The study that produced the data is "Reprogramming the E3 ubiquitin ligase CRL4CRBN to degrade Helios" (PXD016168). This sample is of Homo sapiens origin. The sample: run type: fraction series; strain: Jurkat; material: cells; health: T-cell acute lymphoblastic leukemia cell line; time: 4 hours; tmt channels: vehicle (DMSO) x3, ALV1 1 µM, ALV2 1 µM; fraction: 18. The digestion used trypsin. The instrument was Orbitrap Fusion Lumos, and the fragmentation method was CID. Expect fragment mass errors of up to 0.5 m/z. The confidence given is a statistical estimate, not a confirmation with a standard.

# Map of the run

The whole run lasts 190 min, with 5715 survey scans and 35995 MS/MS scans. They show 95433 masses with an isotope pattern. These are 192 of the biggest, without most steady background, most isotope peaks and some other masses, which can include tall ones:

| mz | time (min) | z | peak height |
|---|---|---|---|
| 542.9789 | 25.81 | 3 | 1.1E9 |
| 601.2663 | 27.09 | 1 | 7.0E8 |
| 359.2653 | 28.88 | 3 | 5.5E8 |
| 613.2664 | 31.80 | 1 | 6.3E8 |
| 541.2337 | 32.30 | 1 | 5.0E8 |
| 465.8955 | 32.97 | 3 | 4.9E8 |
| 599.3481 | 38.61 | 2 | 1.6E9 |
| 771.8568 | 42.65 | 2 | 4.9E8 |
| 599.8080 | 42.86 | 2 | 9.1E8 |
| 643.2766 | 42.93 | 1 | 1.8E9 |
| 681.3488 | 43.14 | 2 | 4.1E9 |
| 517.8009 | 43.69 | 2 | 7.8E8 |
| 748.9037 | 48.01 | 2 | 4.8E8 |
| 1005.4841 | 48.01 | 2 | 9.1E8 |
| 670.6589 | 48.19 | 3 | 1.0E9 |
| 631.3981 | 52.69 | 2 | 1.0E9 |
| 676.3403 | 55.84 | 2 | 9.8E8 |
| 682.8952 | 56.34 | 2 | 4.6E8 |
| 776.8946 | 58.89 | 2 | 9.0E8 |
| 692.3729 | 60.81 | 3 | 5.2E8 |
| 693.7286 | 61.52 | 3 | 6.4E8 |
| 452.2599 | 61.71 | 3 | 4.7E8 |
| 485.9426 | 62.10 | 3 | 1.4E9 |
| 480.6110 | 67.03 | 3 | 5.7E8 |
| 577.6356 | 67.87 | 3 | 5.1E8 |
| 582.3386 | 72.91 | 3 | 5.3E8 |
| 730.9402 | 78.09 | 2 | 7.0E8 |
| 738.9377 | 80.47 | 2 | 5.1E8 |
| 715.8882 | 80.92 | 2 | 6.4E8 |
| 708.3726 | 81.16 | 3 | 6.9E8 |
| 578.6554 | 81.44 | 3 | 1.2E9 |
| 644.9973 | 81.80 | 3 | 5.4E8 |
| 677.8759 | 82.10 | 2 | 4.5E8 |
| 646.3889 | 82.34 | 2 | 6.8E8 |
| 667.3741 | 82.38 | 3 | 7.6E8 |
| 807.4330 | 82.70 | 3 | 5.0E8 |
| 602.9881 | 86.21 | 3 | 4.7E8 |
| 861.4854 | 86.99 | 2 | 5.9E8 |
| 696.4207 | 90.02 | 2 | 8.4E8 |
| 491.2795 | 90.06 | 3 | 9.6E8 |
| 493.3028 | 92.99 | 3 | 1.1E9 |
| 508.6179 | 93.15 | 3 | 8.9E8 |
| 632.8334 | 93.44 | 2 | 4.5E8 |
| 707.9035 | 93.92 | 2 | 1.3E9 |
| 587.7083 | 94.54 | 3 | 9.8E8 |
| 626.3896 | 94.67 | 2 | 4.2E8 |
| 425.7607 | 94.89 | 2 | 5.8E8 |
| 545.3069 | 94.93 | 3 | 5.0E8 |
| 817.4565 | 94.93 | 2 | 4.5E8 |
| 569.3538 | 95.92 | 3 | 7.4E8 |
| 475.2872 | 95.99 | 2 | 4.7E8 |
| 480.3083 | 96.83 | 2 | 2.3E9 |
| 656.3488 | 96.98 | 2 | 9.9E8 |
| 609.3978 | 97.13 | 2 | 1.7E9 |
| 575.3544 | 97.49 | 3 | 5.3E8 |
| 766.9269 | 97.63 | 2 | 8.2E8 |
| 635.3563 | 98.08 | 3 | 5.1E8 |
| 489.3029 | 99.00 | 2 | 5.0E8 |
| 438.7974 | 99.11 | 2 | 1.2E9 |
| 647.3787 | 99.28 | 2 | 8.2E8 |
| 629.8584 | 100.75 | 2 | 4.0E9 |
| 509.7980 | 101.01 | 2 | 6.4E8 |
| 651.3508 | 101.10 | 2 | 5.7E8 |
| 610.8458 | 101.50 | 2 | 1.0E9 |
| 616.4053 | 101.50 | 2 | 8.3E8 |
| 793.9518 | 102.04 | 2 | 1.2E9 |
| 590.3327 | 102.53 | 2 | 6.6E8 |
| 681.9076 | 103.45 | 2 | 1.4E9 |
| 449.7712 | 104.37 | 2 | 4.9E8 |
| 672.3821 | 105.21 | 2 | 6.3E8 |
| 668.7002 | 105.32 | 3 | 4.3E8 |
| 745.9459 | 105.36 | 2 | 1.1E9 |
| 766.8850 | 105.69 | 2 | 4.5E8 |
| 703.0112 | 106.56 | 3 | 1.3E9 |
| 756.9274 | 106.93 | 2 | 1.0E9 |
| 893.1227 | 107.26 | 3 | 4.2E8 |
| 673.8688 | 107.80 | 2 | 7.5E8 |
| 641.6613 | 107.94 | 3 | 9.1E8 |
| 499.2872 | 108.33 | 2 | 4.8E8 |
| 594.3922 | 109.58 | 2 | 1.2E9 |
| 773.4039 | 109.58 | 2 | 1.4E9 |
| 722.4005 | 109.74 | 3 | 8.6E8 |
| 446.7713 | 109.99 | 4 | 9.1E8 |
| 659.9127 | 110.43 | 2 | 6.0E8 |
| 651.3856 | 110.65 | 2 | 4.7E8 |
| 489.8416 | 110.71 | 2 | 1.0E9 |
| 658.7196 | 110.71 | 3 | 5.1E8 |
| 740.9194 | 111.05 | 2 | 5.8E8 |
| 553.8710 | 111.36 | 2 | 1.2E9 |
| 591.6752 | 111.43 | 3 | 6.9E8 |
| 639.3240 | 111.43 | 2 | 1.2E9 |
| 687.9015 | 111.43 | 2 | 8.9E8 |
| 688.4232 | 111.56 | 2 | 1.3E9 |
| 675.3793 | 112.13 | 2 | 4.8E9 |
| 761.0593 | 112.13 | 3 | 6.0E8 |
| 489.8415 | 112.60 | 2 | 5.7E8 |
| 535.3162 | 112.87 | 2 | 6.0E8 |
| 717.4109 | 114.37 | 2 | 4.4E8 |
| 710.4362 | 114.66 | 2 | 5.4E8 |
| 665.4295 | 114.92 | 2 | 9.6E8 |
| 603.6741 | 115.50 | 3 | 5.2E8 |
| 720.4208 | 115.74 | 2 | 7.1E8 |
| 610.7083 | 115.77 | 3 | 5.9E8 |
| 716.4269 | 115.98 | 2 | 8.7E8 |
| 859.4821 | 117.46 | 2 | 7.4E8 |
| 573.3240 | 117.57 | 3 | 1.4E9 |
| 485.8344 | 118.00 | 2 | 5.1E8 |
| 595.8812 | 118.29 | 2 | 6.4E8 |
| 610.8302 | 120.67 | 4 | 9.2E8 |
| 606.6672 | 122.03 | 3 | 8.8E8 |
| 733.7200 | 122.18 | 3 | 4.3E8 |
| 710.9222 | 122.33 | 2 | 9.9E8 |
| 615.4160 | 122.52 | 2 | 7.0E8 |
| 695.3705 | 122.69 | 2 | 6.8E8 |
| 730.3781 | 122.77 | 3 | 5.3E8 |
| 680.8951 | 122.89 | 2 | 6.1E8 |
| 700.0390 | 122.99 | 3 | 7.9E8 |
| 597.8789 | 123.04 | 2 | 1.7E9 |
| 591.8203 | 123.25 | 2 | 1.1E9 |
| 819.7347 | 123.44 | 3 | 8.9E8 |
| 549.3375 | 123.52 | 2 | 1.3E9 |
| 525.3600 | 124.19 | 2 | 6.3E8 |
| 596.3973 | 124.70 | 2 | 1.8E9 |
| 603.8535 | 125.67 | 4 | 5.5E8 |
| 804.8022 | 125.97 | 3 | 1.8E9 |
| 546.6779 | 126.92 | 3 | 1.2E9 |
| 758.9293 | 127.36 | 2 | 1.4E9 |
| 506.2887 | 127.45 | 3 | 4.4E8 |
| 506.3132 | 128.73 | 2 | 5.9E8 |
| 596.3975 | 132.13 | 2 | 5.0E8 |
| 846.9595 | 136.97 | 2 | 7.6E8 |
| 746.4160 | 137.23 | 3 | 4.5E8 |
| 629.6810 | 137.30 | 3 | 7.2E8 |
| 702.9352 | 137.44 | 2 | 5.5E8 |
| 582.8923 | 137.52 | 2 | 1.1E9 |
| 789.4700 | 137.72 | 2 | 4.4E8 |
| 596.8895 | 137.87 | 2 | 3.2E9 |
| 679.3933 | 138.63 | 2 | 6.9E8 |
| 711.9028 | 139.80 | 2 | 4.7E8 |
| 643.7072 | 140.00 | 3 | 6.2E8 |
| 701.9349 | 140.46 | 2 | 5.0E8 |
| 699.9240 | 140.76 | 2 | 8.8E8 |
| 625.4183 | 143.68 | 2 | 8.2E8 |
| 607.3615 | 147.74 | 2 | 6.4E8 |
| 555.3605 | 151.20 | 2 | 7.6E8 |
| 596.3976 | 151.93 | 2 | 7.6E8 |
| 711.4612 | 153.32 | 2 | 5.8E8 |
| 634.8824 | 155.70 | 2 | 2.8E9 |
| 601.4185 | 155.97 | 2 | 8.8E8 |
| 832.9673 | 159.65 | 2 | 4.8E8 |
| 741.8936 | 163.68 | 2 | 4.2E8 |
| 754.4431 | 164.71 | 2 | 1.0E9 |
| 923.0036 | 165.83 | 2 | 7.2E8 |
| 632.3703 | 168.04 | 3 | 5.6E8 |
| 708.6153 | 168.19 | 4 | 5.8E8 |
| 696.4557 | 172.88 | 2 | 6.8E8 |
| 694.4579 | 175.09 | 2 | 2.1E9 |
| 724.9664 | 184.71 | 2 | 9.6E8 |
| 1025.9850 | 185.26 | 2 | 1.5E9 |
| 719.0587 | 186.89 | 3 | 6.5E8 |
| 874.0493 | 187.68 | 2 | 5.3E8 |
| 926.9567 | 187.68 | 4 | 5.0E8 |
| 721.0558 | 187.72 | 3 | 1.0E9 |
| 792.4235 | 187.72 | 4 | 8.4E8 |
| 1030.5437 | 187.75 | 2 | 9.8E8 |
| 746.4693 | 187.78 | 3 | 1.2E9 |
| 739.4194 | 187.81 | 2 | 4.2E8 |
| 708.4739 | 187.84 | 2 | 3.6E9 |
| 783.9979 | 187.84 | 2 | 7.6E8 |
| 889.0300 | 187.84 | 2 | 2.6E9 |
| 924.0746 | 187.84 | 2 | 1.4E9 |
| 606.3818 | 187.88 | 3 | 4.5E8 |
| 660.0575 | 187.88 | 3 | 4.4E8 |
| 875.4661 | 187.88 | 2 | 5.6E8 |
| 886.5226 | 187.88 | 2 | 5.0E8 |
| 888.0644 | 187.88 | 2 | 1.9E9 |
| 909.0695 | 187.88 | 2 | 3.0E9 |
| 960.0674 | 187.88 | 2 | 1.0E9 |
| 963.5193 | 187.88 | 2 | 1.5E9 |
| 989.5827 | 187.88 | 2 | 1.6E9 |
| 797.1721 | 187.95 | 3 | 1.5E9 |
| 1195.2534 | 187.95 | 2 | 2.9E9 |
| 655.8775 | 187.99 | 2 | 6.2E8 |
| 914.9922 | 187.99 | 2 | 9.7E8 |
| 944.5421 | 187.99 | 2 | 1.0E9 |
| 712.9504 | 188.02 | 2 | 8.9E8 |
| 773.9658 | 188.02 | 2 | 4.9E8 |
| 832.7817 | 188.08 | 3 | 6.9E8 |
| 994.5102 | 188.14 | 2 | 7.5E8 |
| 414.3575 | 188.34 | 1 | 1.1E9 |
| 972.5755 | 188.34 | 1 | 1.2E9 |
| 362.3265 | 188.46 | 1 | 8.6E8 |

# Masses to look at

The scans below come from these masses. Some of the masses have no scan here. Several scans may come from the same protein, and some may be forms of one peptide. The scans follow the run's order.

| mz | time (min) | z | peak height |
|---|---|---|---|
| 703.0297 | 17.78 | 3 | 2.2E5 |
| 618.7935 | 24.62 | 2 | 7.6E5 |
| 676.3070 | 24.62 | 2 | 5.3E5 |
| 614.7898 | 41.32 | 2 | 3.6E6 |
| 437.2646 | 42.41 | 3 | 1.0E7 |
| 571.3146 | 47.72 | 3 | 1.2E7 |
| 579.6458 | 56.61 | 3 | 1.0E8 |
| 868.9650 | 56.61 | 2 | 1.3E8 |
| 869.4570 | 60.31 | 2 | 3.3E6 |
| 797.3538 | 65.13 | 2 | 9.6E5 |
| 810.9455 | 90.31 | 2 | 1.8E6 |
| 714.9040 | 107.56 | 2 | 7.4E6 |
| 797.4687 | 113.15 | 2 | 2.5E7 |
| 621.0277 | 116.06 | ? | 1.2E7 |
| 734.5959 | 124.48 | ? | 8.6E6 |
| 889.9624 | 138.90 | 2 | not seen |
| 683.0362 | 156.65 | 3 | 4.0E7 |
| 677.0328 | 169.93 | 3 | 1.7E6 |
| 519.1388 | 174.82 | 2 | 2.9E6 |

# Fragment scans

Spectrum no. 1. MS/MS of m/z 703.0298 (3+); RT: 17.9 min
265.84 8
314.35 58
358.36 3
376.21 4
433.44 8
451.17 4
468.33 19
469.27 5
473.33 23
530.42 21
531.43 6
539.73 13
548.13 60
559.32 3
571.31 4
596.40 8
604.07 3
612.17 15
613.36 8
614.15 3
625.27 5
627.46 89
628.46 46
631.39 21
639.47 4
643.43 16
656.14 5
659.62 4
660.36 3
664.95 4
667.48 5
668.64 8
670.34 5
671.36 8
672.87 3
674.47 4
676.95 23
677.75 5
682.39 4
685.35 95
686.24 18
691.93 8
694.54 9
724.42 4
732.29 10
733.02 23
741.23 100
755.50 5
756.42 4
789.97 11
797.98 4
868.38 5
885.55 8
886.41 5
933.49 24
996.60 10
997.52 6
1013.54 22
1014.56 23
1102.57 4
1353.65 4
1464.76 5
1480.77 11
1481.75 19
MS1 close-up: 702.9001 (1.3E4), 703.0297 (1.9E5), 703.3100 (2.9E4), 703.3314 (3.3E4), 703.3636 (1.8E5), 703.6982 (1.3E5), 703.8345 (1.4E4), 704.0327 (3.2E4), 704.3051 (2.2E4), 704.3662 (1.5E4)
Explained peaks:
741.23  b13++
627.46  y4
548.13  y8++
314.35  y4++
628.46  y4 iso1
676.95  b12++
733.02  y11++
1013.54  b9
530.42  y3
643.43  b6
612.17  y9++
1480.77  b13
265.84  y3++
433.44  y2
885.55  b8
531.43  y3 iso1
755.50  y5
886.41  b8 iso1
1464.76  y11
625.27  b6-H2O
376.21  y1
Proposed sequence: LGTNQENQQPNQQPPGK[TMT6plex] (confidence 99%)

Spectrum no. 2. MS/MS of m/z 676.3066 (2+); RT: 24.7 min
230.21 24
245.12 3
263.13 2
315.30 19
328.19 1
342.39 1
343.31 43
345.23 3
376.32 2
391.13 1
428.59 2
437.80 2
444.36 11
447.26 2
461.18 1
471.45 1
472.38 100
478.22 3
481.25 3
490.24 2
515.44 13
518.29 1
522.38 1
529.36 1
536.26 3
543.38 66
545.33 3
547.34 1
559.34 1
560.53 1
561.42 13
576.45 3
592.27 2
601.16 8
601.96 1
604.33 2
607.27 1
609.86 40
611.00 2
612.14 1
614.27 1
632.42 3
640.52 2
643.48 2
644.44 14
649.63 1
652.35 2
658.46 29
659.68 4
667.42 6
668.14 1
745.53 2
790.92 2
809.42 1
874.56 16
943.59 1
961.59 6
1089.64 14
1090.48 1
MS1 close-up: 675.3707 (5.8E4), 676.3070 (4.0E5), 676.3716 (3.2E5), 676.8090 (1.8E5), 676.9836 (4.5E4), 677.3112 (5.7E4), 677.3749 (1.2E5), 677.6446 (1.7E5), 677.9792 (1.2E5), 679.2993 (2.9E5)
Explained peaks:
472.38  b2
543.38  b3
343.31  b1
658.46  b4
315.30  a1
874.56  b6
1089.64  b8
515.44  a3
444.36  a2
667.42  p-H2O++
961.59  b7
478.22  y4
245.12  y2-H2O
263.13  y2
745.53  b5
1090.48  b8 iso1
Proposed sequence: [TMT6plex]-IEADSESQED (confidence 99%)

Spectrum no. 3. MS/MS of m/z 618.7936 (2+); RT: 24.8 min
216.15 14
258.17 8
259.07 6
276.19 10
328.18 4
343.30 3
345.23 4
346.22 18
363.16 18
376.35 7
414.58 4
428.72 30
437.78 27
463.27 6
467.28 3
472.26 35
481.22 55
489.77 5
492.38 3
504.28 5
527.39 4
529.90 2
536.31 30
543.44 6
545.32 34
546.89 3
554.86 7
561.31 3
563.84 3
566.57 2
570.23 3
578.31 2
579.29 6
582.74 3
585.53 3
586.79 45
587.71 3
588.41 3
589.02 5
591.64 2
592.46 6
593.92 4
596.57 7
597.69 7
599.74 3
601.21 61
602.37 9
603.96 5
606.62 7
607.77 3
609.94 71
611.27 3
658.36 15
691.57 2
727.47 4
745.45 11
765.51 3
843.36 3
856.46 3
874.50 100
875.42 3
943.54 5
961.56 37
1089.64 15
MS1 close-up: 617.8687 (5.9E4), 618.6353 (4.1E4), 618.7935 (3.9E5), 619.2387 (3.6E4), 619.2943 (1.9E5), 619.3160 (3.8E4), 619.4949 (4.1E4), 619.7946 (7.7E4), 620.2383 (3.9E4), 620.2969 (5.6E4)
Against scan 2, the neutral mass is about 115.03 Da lighter. The two peak together, so the shorter may have broken off the longer in the ion source. Recurring here: that scan's b1, b2, b3, b4, b5, b6, b7 and b8. Moved by the same mass: scan 2's y4 to 363.16 (y3 here).
Explained peaks:
874.50  b6
609.94  p-H2O++
961.56  b7
472.26  b2
346.22  y3-NH3
363.16  y3
658.36  b4
1089.64  b8
745.45  b5
276.19  y2
258.17  y2-H2O
579.29  y5
543.44  b3
943.54  b7-H2O
345.23  y3-H2O
727.47  b5-H2O
343.30  b1
561.31  y5-H2O
492.38  y4
875.42  b6 iso1
856.46  b6-H2O
Proposed sequence: [TMT6plex]-IEADSESQE (confidence 99%)

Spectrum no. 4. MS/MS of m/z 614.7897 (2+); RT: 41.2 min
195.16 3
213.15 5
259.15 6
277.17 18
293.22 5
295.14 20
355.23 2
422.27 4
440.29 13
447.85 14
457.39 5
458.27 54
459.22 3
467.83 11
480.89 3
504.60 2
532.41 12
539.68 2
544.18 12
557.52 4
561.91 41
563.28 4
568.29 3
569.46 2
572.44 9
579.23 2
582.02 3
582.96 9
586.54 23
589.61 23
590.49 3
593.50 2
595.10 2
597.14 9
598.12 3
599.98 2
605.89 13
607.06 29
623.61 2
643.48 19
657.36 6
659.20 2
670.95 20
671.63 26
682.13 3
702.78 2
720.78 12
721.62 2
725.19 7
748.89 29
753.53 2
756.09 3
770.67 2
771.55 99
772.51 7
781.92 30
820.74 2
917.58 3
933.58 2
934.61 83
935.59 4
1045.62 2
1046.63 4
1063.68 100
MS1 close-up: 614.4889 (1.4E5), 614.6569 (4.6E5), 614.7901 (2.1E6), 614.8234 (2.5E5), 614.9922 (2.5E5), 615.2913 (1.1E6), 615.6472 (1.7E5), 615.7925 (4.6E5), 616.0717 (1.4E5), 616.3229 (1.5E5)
Explained peaks:
1063.68  b7
771.55  b5
934.61  b6
458.27  y3
295.14  y2
643.48  b4
277.17  y2-H2O
440.29  y3-H2O or b2-NH3
605.89  p-H2O++
572.44  b3
657.36  y5
457.39  b2
1046.63  b7-NH3
935.59  b6 iso1
459.22  y3 iso1
568.29  y4-H2O
917.58  b6-NH3
1045.62  b7-H2O
753.53  b5-H2O
Proposed sequence: [TMT6plex]-NLDAQYEM[Oxidation] (confidence 99%)

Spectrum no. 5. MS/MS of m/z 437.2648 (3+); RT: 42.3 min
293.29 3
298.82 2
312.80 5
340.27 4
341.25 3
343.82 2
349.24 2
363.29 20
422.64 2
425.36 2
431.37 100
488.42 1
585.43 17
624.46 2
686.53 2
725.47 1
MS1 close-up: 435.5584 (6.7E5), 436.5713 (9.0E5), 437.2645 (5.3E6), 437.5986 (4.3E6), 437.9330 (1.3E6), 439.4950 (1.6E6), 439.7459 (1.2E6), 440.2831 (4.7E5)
Explained peaks:
431.37  p-H2O+++
363.29  b5++
585.43  y5
312.80  b4++
293.29  y5++
686.53  y6
624.46  b4
725.47  b5
488.42  y4
Proposed sequence: [TMT6plex]-VASHTPSLLR (confidence 90%)

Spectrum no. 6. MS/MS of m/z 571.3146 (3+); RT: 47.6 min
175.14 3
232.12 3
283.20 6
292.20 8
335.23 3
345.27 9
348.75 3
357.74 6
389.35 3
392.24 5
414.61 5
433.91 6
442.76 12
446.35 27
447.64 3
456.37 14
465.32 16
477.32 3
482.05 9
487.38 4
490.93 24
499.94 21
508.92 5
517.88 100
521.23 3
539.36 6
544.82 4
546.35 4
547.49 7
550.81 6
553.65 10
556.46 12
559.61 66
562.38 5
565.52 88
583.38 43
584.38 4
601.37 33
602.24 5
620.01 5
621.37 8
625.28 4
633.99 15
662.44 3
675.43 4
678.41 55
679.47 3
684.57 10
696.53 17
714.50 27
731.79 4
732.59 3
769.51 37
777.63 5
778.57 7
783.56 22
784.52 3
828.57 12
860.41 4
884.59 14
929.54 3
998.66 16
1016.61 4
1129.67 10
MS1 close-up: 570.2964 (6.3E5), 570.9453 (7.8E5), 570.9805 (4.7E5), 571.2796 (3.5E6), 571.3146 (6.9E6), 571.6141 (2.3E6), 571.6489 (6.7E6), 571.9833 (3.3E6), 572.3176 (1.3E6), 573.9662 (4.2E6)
Explained peaks:
583.38  y5
769.51  b13++
601.37  b4
446.35  y4
714.50  b5
490.93  y9-H2O++
783.56  y7
499.94  y9++ or b8-H2O++
696.53  y6
465.32  b7++
998.66  y9
633.99  b10++
456.37  b7-H2O++
884.59  y8
828.57  b6
442.76  y8++
556.46  y10++ or b9-H2O++
684.57  b11++
1129.67  b9
345.27  y3
292.20  y5++ or b4-H2O++
392.24  y7++
508.92  b8++
602.24  b4 iso1
487.38  b3
1016.61  b8
675.43  b11-H2O++
784.52  y7 iso1
929.54  b7
175.14  y1
232.12  y2
Proposed sequence: [TMT6plex]-EAGNINTSLHTLGR (confidence 99%)

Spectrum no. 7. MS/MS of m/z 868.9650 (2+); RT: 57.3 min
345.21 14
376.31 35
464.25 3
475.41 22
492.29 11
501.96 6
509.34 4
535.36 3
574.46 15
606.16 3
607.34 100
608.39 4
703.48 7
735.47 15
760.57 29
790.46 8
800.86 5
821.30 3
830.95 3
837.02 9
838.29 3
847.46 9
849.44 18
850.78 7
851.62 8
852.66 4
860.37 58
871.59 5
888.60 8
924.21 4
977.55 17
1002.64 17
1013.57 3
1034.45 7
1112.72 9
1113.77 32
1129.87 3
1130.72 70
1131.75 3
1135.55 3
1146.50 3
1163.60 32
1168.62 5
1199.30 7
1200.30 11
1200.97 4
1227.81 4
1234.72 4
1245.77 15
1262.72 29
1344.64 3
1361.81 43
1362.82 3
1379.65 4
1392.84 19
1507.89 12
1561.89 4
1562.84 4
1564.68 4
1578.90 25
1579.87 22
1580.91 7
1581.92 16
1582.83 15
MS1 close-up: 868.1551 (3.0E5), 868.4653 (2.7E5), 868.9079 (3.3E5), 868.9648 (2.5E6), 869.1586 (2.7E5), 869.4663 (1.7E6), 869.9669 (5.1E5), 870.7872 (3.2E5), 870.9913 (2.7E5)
Explained peaks:
607.34  b3
1130.72  y8
860.37  p-H2O++
1361.81  b10
376.31  y1
1163.60  b8
760.57  y5
1262.72  b9
475.41  y2
1392.84  y10
849.44  b5
977.55  b6
1002.64  y7
735.47  b4
1245.77  y9
574.46  y3
345.21  b1
492.29  b2
1112.72  y8-H2O
888.60  y6
1034.45  b7
703.48  y4
501.96  y7++
871.59  y6-NH3
1227.81  y9-H2O
1234.72  a9
608.39  b3 iso1
1131.75  y8 iso1
1135.55  a8
1362.82  b10 iso1
464.25  a2
1344.64  b10-NH3
1146.50  b8-NH3
Proposed sequence: [TMT6plex]-DFDQNQGEVVK[TMT6plex] (confidence 99%)

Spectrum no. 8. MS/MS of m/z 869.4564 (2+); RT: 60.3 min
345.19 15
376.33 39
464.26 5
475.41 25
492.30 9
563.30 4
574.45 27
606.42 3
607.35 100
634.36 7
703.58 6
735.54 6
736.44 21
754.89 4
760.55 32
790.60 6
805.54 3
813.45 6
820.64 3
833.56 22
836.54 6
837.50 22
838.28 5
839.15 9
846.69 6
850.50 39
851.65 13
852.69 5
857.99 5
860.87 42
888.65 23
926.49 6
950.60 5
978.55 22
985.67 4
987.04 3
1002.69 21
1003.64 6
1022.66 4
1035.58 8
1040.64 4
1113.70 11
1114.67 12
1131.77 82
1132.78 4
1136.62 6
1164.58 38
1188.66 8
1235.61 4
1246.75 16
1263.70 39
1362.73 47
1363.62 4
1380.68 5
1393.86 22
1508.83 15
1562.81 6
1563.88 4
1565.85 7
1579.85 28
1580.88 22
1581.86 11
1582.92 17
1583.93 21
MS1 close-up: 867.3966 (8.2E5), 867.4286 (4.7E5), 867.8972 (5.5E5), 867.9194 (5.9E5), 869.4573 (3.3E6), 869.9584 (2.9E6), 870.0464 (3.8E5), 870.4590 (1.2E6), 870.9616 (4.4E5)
Compared with scan 7, the neutral mass is about 0.98 Da heavier. Recurring here: scan 7's b3, b4, y1, y2, y3, y4, y5 and y6.
Explained peaks:
607.35  b3
1131.77  y8
1362.73  b10
860.87  p-H2O++
850.50  b5
1263.70  b9
376.33  y1
1164.58  b8
760.55  y5
574.45  y3
475.41  y2
888.65  y6
978.55  b6
1393.86  y10
833.56  b5-NH3
1246.75  y9
345.19  b1
851.65  b5 iso1
1114.67  y8-NH3
1113.70  y8-H2O
492.30  b2
1035.58  b7
1136.62  a8
735.54  b4
703.58  y4
950.60  a6
464.26  a2
1132.78  y8 iso1
985.67  y7-H2O
1235.61  a9
1363.62  b10 iso1
Proposed sequence: [TMT6plex]-DFDQN[Deamidated]QGEVVK[TMT6plex] (confidence 60%); else [TMT6plex]-DFDQ[Deamidated]NQGEVVK[TMT6plex] (confidence 40%)

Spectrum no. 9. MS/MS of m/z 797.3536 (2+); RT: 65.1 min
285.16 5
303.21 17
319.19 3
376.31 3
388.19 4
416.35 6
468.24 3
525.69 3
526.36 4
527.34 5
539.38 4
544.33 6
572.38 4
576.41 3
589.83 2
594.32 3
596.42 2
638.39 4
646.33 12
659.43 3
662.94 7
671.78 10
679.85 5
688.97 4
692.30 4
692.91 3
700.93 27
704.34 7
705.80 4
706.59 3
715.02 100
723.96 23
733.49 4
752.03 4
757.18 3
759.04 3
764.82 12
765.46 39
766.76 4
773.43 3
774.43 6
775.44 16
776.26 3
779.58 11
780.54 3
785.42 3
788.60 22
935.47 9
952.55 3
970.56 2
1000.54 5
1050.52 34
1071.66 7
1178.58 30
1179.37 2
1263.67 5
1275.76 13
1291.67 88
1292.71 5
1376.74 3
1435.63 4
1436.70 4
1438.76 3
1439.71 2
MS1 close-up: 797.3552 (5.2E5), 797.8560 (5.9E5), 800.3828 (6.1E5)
Explained peaks:
715.02  b10++
1291.67  b9
1050.52  b7
1178.58  y9
788.60  p-H2O++
303.21  y2
775.44  b5
935.47  b6
704.34  b4
544.33  y4
1000.54  y8-H2O
1263.67  a9
285.16  y2-H2O
1292.71  b9 iso1
527.34  y4-NH3
526.36  y4-H2O
659.43  y5
576.41  b3
776.26  b5 iso1
589.83  y9++
Proposed sequence: [TMT6plex]-GEC[Carbamidomethyl]QAC[Carbamidomethyl]DQLHF (confidence 99%)

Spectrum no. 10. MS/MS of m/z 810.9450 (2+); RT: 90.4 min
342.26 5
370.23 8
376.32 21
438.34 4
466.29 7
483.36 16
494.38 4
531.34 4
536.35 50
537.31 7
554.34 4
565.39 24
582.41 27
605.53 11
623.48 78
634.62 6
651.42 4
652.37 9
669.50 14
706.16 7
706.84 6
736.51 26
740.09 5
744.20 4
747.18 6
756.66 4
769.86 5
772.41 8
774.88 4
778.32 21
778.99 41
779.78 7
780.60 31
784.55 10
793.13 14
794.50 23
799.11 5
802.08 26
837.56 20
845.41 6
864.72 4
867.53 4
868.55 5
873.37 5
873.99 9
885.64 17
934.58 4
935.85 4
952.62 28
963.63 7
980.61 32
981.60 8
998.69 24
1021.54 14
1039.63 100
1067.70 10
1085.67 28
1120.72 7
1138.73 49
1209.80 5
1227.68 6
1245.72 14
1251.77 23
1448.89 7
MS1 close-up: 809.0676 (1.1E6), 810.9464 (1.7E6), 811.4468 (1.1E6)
Explained peaks:
1039.63  y7
623.48  y3
536.35  y2
1138.73  y8
980.61  b10-H2O
952.62  y6
1085.67  b11
582.41  b6
736.51  y4
802.08  p-H2O++
565.39  b6-NH3
998.69  b10
1251.77  y9
376.32  y1
837.56  y5
885.64  b9
483.36  b5
1245.72  b12
1021.54  y7-H2O
669.50  b7
1067.70  b11-H2O
784.55  b8
652.37  b7-NH3
370.23  b4
466.29  b5-NH3
537.31  y2 iso1
1120.72  y8-H2O
1227.68  b12-H2O
868.55  b9-NH3
740.09  y11++
342.26  a4
934.58  y6-H2O
867.53  b9-H2O
651.42  b7-H2O
Proposed sequence: AANILVSDTLSC[Carbamidomethyl]K[TMT6plex] (confidence 99%)

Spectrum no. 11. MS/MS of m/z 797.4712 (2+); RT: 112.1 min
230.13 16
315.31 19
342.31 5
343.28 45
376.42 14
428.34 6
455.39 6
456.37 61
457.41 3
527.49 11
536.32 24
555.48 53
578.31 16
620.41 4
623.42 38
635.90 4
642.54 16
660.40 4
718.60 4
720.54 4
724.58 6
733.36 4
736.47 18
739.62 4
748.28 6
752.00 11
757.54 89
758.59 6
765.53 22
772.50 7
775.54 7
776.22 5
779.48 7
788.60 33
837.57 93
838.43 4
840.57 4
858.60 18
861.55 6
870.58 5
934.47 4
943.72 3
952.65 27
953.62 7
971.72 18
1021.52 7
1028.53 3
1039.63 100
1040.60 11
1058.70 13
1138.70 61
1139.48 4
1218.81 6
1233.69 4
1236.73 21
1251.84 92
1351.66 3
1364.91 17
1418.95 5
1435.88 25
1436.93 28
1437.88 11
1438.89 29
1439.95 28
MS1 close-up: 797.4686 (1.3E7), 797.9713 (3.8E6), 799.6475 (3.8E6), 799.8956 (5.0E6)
Relative to scan 10, the neutral mass is about 26.95 Da lighter. Shared peaks include scan 10's y2, y3, y4, y5, y6, y7, y8 and y9. Moved by the same mass: scan 10's b4 to 343.28 (b1 here), b5 to 456.37 (b2 here), b6 to 555.48 (b3 here), b7 to 642.54 (b4 here), b8 to 757.54 (b5 here).
Explained peaks:
1039.63  y7
837.57  y5
1251.84  y9
757.54  b5
456.37  b2
1138.70  y8
555.48  b3
343.28  b1
623.42  y3
788.60  p-H2O++
952.65  y6
536.32  y2
315.31  a1
858.60  b6
971.72  b7
736.47  y4
642.54  b4
376.42  y1
1058.70  b8
1040.60  y7 iso1
527.49  a3
1021.52  y7-H2O
758.59  b5 iso1
428.34  a2
1218.81  b9
739.62  b5-H2O
718.60  y4-H2O
840.57  b6-H2O
1233.69  y9-H2O
838.43  y5 iso1
457.41  b2 iso1
943.72  a7
Proposed sequence: [TMT6plex]-ILVSDTLSC[Carbamidomethyl]K[TMT6plex] (confidence 99%)

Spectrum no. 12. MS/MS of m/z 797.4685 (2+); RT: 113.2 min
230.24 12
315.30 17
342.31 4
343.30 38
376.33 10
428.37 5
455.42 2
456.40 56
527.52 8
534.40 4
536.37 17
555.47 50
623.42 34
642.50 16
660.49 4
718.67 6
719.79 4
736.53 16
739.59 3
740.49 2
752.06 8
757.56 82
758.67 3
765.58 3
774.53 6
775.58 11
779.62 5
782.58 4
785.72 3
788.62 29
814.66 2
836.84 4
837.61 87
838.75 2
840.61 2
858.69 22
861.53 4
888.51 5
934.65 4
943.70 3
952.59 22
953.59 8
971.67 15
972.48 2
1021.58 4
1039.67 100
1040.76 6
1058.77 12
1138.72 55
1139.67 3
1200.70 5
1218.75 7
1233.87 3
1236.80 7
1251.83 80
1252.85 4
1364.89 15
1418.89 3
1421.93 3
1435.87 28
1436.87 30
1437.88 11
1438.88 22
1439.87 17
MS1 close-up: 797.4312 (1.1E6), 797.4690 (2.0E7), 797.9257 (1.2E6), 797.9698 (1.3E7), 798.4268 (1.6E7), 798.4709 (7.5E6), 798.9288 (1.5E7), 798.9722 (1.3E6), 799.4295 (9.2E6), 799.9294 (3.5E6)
The same precursor as scan 11. Recurring here: that scan's y2, y3, y4, y5, y6, y7, y8 and y9.
Explained peaks:
1039.67  y7
837.61  y5
757.56  b5
1251.83  y9
456.40  b2
1138.72  y8
555.47  b3
343.30  b1
623.42  y3
788.62  p-H2O++
952.59  y6
858.69  b6
536.37  y2
315.30  a1
736.53  y4
642.50  b4
971.67  b7
1058.77  b8
376.33  y1
527.52  a3
1218.75  b9
1200.70  b9-H2O
428.37  a2
1252.85  y9 iso1
1021.58  y7-H2O
934.65  y6-H2O
758.67  b5 iso1
739.59  b5-H2O
1233.87  y9-H2O
1139.67  y8 iso1
943.70  a7
838.75  y5 iso1
972.48  b7 iso1
840.61  b6-H2O
Proposed sequence: [TMT6plex]-ILVSDTLSC[Carbamidomethyl]K[TMT6plex] (confidence 99%)

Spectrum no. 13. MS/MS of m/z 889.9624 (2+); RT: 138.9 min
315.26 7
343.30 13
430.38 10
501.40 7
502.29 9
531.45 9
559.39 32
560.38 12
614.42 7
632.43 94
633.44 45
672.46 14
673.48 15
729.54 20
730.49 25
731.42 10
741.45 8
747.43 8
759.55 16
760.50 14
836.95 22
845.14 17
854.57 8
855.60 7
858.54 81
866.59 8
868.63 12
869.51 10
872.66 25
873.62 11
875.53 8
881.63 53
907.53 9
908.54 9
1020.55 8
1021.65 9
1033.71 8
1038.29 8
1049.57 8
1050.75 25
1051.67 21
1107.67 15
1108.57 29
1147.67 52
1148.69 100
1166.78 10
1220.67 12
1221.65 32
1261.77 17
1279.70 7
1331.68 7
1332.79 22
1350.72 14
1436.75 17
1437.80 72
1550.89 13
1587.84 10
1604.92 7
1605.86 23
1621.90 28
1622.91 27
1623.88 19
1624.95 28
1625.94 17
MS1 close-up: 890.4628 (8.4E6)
Explained peaks:
632.43  y6
1147.67  b8
633.44  y6 iso1
559.39  b3
872.66  b6
730.49  y7-NH3
1436.75  y13
759.55  b5
1107.67  y10
672.46  b4
343.30  b1
560.38  b3 iso1
1220.67  y11
873.62  b6 iso1
731.42  y7-NH3 iso1
430.38  b2
907.53  y8
531.45  a3
854.57  b6-H2O
747.43  y7
1020.55  y9
741.45  b5-H2O
1604.92  b13
501.40  y5-H2O
614.42  y6-H2O
315.26  a1
Proposed sequence: [TMT6plex]-ISELSLC[Carbamidomethyl]DLAGSER (confidence 99%)

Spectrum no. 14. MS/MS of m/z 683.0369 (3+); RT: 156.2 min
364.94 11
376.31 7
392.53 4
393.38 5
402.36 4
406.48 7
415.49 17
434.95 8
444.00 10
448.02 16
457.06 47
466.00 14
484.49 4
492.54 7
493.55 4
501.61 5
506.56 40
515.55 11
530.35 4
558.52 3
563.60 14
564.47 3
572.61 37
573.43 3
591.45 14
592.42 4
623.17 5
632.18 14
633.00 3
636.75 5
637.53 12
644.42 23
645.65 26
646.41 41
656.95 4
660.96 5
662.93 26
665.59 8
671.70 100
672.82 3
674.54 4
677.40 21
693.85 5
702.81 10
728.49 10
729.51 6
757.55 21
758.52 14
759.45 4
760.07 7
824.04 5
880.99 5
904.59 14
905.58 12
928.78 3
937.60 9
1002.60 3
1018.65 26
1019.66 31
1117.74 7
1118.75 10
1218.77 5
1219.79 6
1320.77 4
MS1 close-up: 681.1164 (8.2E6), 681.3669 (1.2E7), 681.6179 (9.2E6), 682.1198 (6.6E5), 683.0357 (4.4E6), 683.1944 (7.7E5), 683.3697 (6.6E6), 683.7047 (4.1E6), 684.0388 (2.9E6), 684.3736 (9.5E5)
Explained peaks:
506.56  b7-H2O++
572.61  b8++
1018.65  y8
644.42  y5
677.40  p-H2O+++
757.55  y6
415.49  b5++
904.59  y7
466.00  b6++
563.60  b8-H2O++
591.45  b3
515.55  b7++
364.94  b4++
702.81  b10++
728.49  b4
1117.74  y9
729.51  b4 iso1
1218.77  y10
592.42  b3 iso1
530.35  y4
402.36  y3
Proposed sequence: [TMT6plex]-DVFHTTVNFINQNLR (confidence 99%)

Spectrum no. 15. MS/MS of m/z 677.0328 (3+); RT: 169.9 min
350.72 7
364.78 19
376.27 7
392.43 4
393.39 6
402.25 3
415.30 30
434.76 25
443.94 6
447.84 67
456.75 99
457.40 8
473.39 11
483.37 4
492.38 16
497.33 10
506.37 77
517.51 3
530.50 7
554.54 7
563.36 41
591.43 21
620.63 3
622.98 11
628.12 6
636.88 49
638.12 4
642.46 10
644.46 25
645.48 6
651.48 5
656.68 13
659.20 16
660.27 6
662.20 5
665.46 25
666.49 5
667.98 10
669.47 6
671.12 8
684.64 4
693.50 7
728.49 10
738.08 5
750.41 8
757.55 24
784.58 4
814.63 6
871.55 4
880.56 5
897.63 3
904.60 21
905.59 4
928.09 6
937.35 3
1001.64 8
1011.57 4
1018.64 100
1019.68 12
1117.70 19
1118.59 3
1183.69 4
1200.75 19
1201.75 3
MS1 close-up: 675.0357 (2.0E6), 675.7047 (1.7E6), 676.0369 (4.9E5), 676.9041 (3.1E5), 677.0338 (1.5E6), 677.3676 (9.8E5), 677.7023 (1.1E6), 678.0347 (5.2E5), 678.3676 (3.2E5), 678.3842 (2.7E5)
Relative to scan 14, this peptide measures about 18.01 Da lighter. The peaks in common include that scan's b5++, y3, y4, y5, y6, y7, y8 and y9. Shifted by that mass, divided by the ion's charge: scan 14's b6++ to 456.75, b7++ to 506.37, b10++ to 693.50, y10 to 1200.75.
Explained peaks:
1018.64  y8
456.75  b6++
506.37  b7++
636.88  b9++
563.36  b8++ or a3
415.30  b5++
644.46  y5
757.55  y6
591.43  b3
904.60  y7
1117.70  y9
364.78  b4++
1200.75  y10
1019.68  y8 iso1
728.49  b4
642.46  y11-H2O++
497.33  b7-H2O++
671.12  p-H2O+++
1001.64  y8-NH3
750.41  b11++
693.50  b10++
530.50  y4
928.09  b14++
814.63  b12++
645.48  y5 iso1
651.48  y11++
871.55  b13++
1011.57  b7
1183.69  y10-NH3
905.59  y7 iso1
1201.75  y10 iso1
1118.59  y9 iso1
402.25  y3
Proposed sequence: [TMT6plex]-DVFHTT[Dehydrated]VNFINQNLR (confidence 85%)

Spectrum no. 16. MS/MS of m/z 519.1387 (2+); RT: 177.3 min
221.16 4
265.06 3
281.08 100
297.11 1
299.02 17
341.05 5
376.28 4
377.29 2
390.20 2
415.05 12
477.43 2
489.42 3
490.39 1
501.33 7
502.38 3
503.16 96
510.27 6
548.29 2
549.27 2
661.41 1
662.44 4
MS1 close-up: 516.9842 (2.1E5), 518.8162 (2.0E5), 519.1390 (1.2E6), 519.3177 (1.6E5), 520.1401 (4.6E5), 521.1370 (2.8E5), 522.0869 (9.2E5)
Explained peaks: none
Proposed sequence: not identified

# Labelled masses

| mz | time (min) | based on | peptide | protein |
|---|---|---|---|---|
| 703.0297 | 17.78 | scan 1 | LGTNQENQQPNQQPPGK[TMT6plex] | KIF20A |
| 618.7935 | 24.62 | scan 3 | [TMT6plex]-IEADSESQE | BID |
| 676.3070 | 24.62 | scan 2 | [TMT6plex]-IEADSESQED | BID |
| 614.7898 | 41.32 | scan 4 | [TMT6plex]-NLDAQYEM[Oxidation] | RSRC2 |
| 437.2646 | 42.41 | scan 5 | [TMT6plex]-VASHTPSLLR | BID |
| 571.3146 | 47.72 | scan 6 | [TMT6plex]-EAGNINTSLHTLGR | KIF20A |
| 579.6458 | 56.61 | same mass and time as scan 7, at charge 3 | [TMT6plex]-DFDQNQGEVVK[TMT6plex] | LCK |
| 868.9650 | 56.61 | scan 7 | [TMT6plex]-DFDQNQGEVVK[TMT6plex] | LCK |
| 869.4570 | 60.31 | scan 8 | [TMT6plex]-DFDQN[Deamidated]QGEVVK[TMT6plex] (site uncertain) | LCK |
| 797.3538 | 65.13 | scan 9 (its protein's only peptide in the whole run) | [TMT6plex]-GEC[Carbamidomethyl]QAC[Carbamidomethyl]DQLHF | ZC3HAV1L (rests on one peptide) |
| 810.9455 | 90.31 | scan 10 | AANILVSDTLSC[Carbamidomethyl]K[TMT6plex] | LCK |
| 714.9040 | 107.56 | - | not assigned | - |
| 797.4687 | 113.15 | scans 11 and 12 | [TMT6plex]-ILVSDTLSC[Carbamidomethyl]K[TMT6plex] | LCK |
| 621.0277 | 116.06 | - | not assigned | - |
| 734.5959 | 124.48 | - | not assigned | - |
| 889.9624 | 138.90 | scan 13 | [TMT6plex]-ISELSLC[Carbamidomethyl]DLAGSER | KIF20A |
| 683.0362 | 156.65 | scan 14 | [TMT6plex]-DVFHTTVNFINQNLR | BID |
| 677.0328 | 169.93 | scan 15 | [TMT6plex]-DVFHTT[Dehydrated]VNFINQNLR | BID |
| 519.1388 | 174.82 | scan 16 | not assigned | - |

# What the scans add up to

- Scans 1, 6 and 13: 3 peptides of Kinesin-like protein KIF20A (KIF20A, O95235). These scans cover residues 401-414, 426-439 and 830-846 of its 890 residues.
- Scans 2, 3, 5, 14 and 15: 4 peptides of BH3-interacting domain death agonist (BID, P55957). These scans cover residues 72-81 and 159-183 of its 195 residues.
- Scans 7, 8, 10, 11 and 12: 3 peptides of Tyrosine-protein kinase Lck (LCK, P06239). These scans cover residues 169-179 and 367-379 of its 509 residues.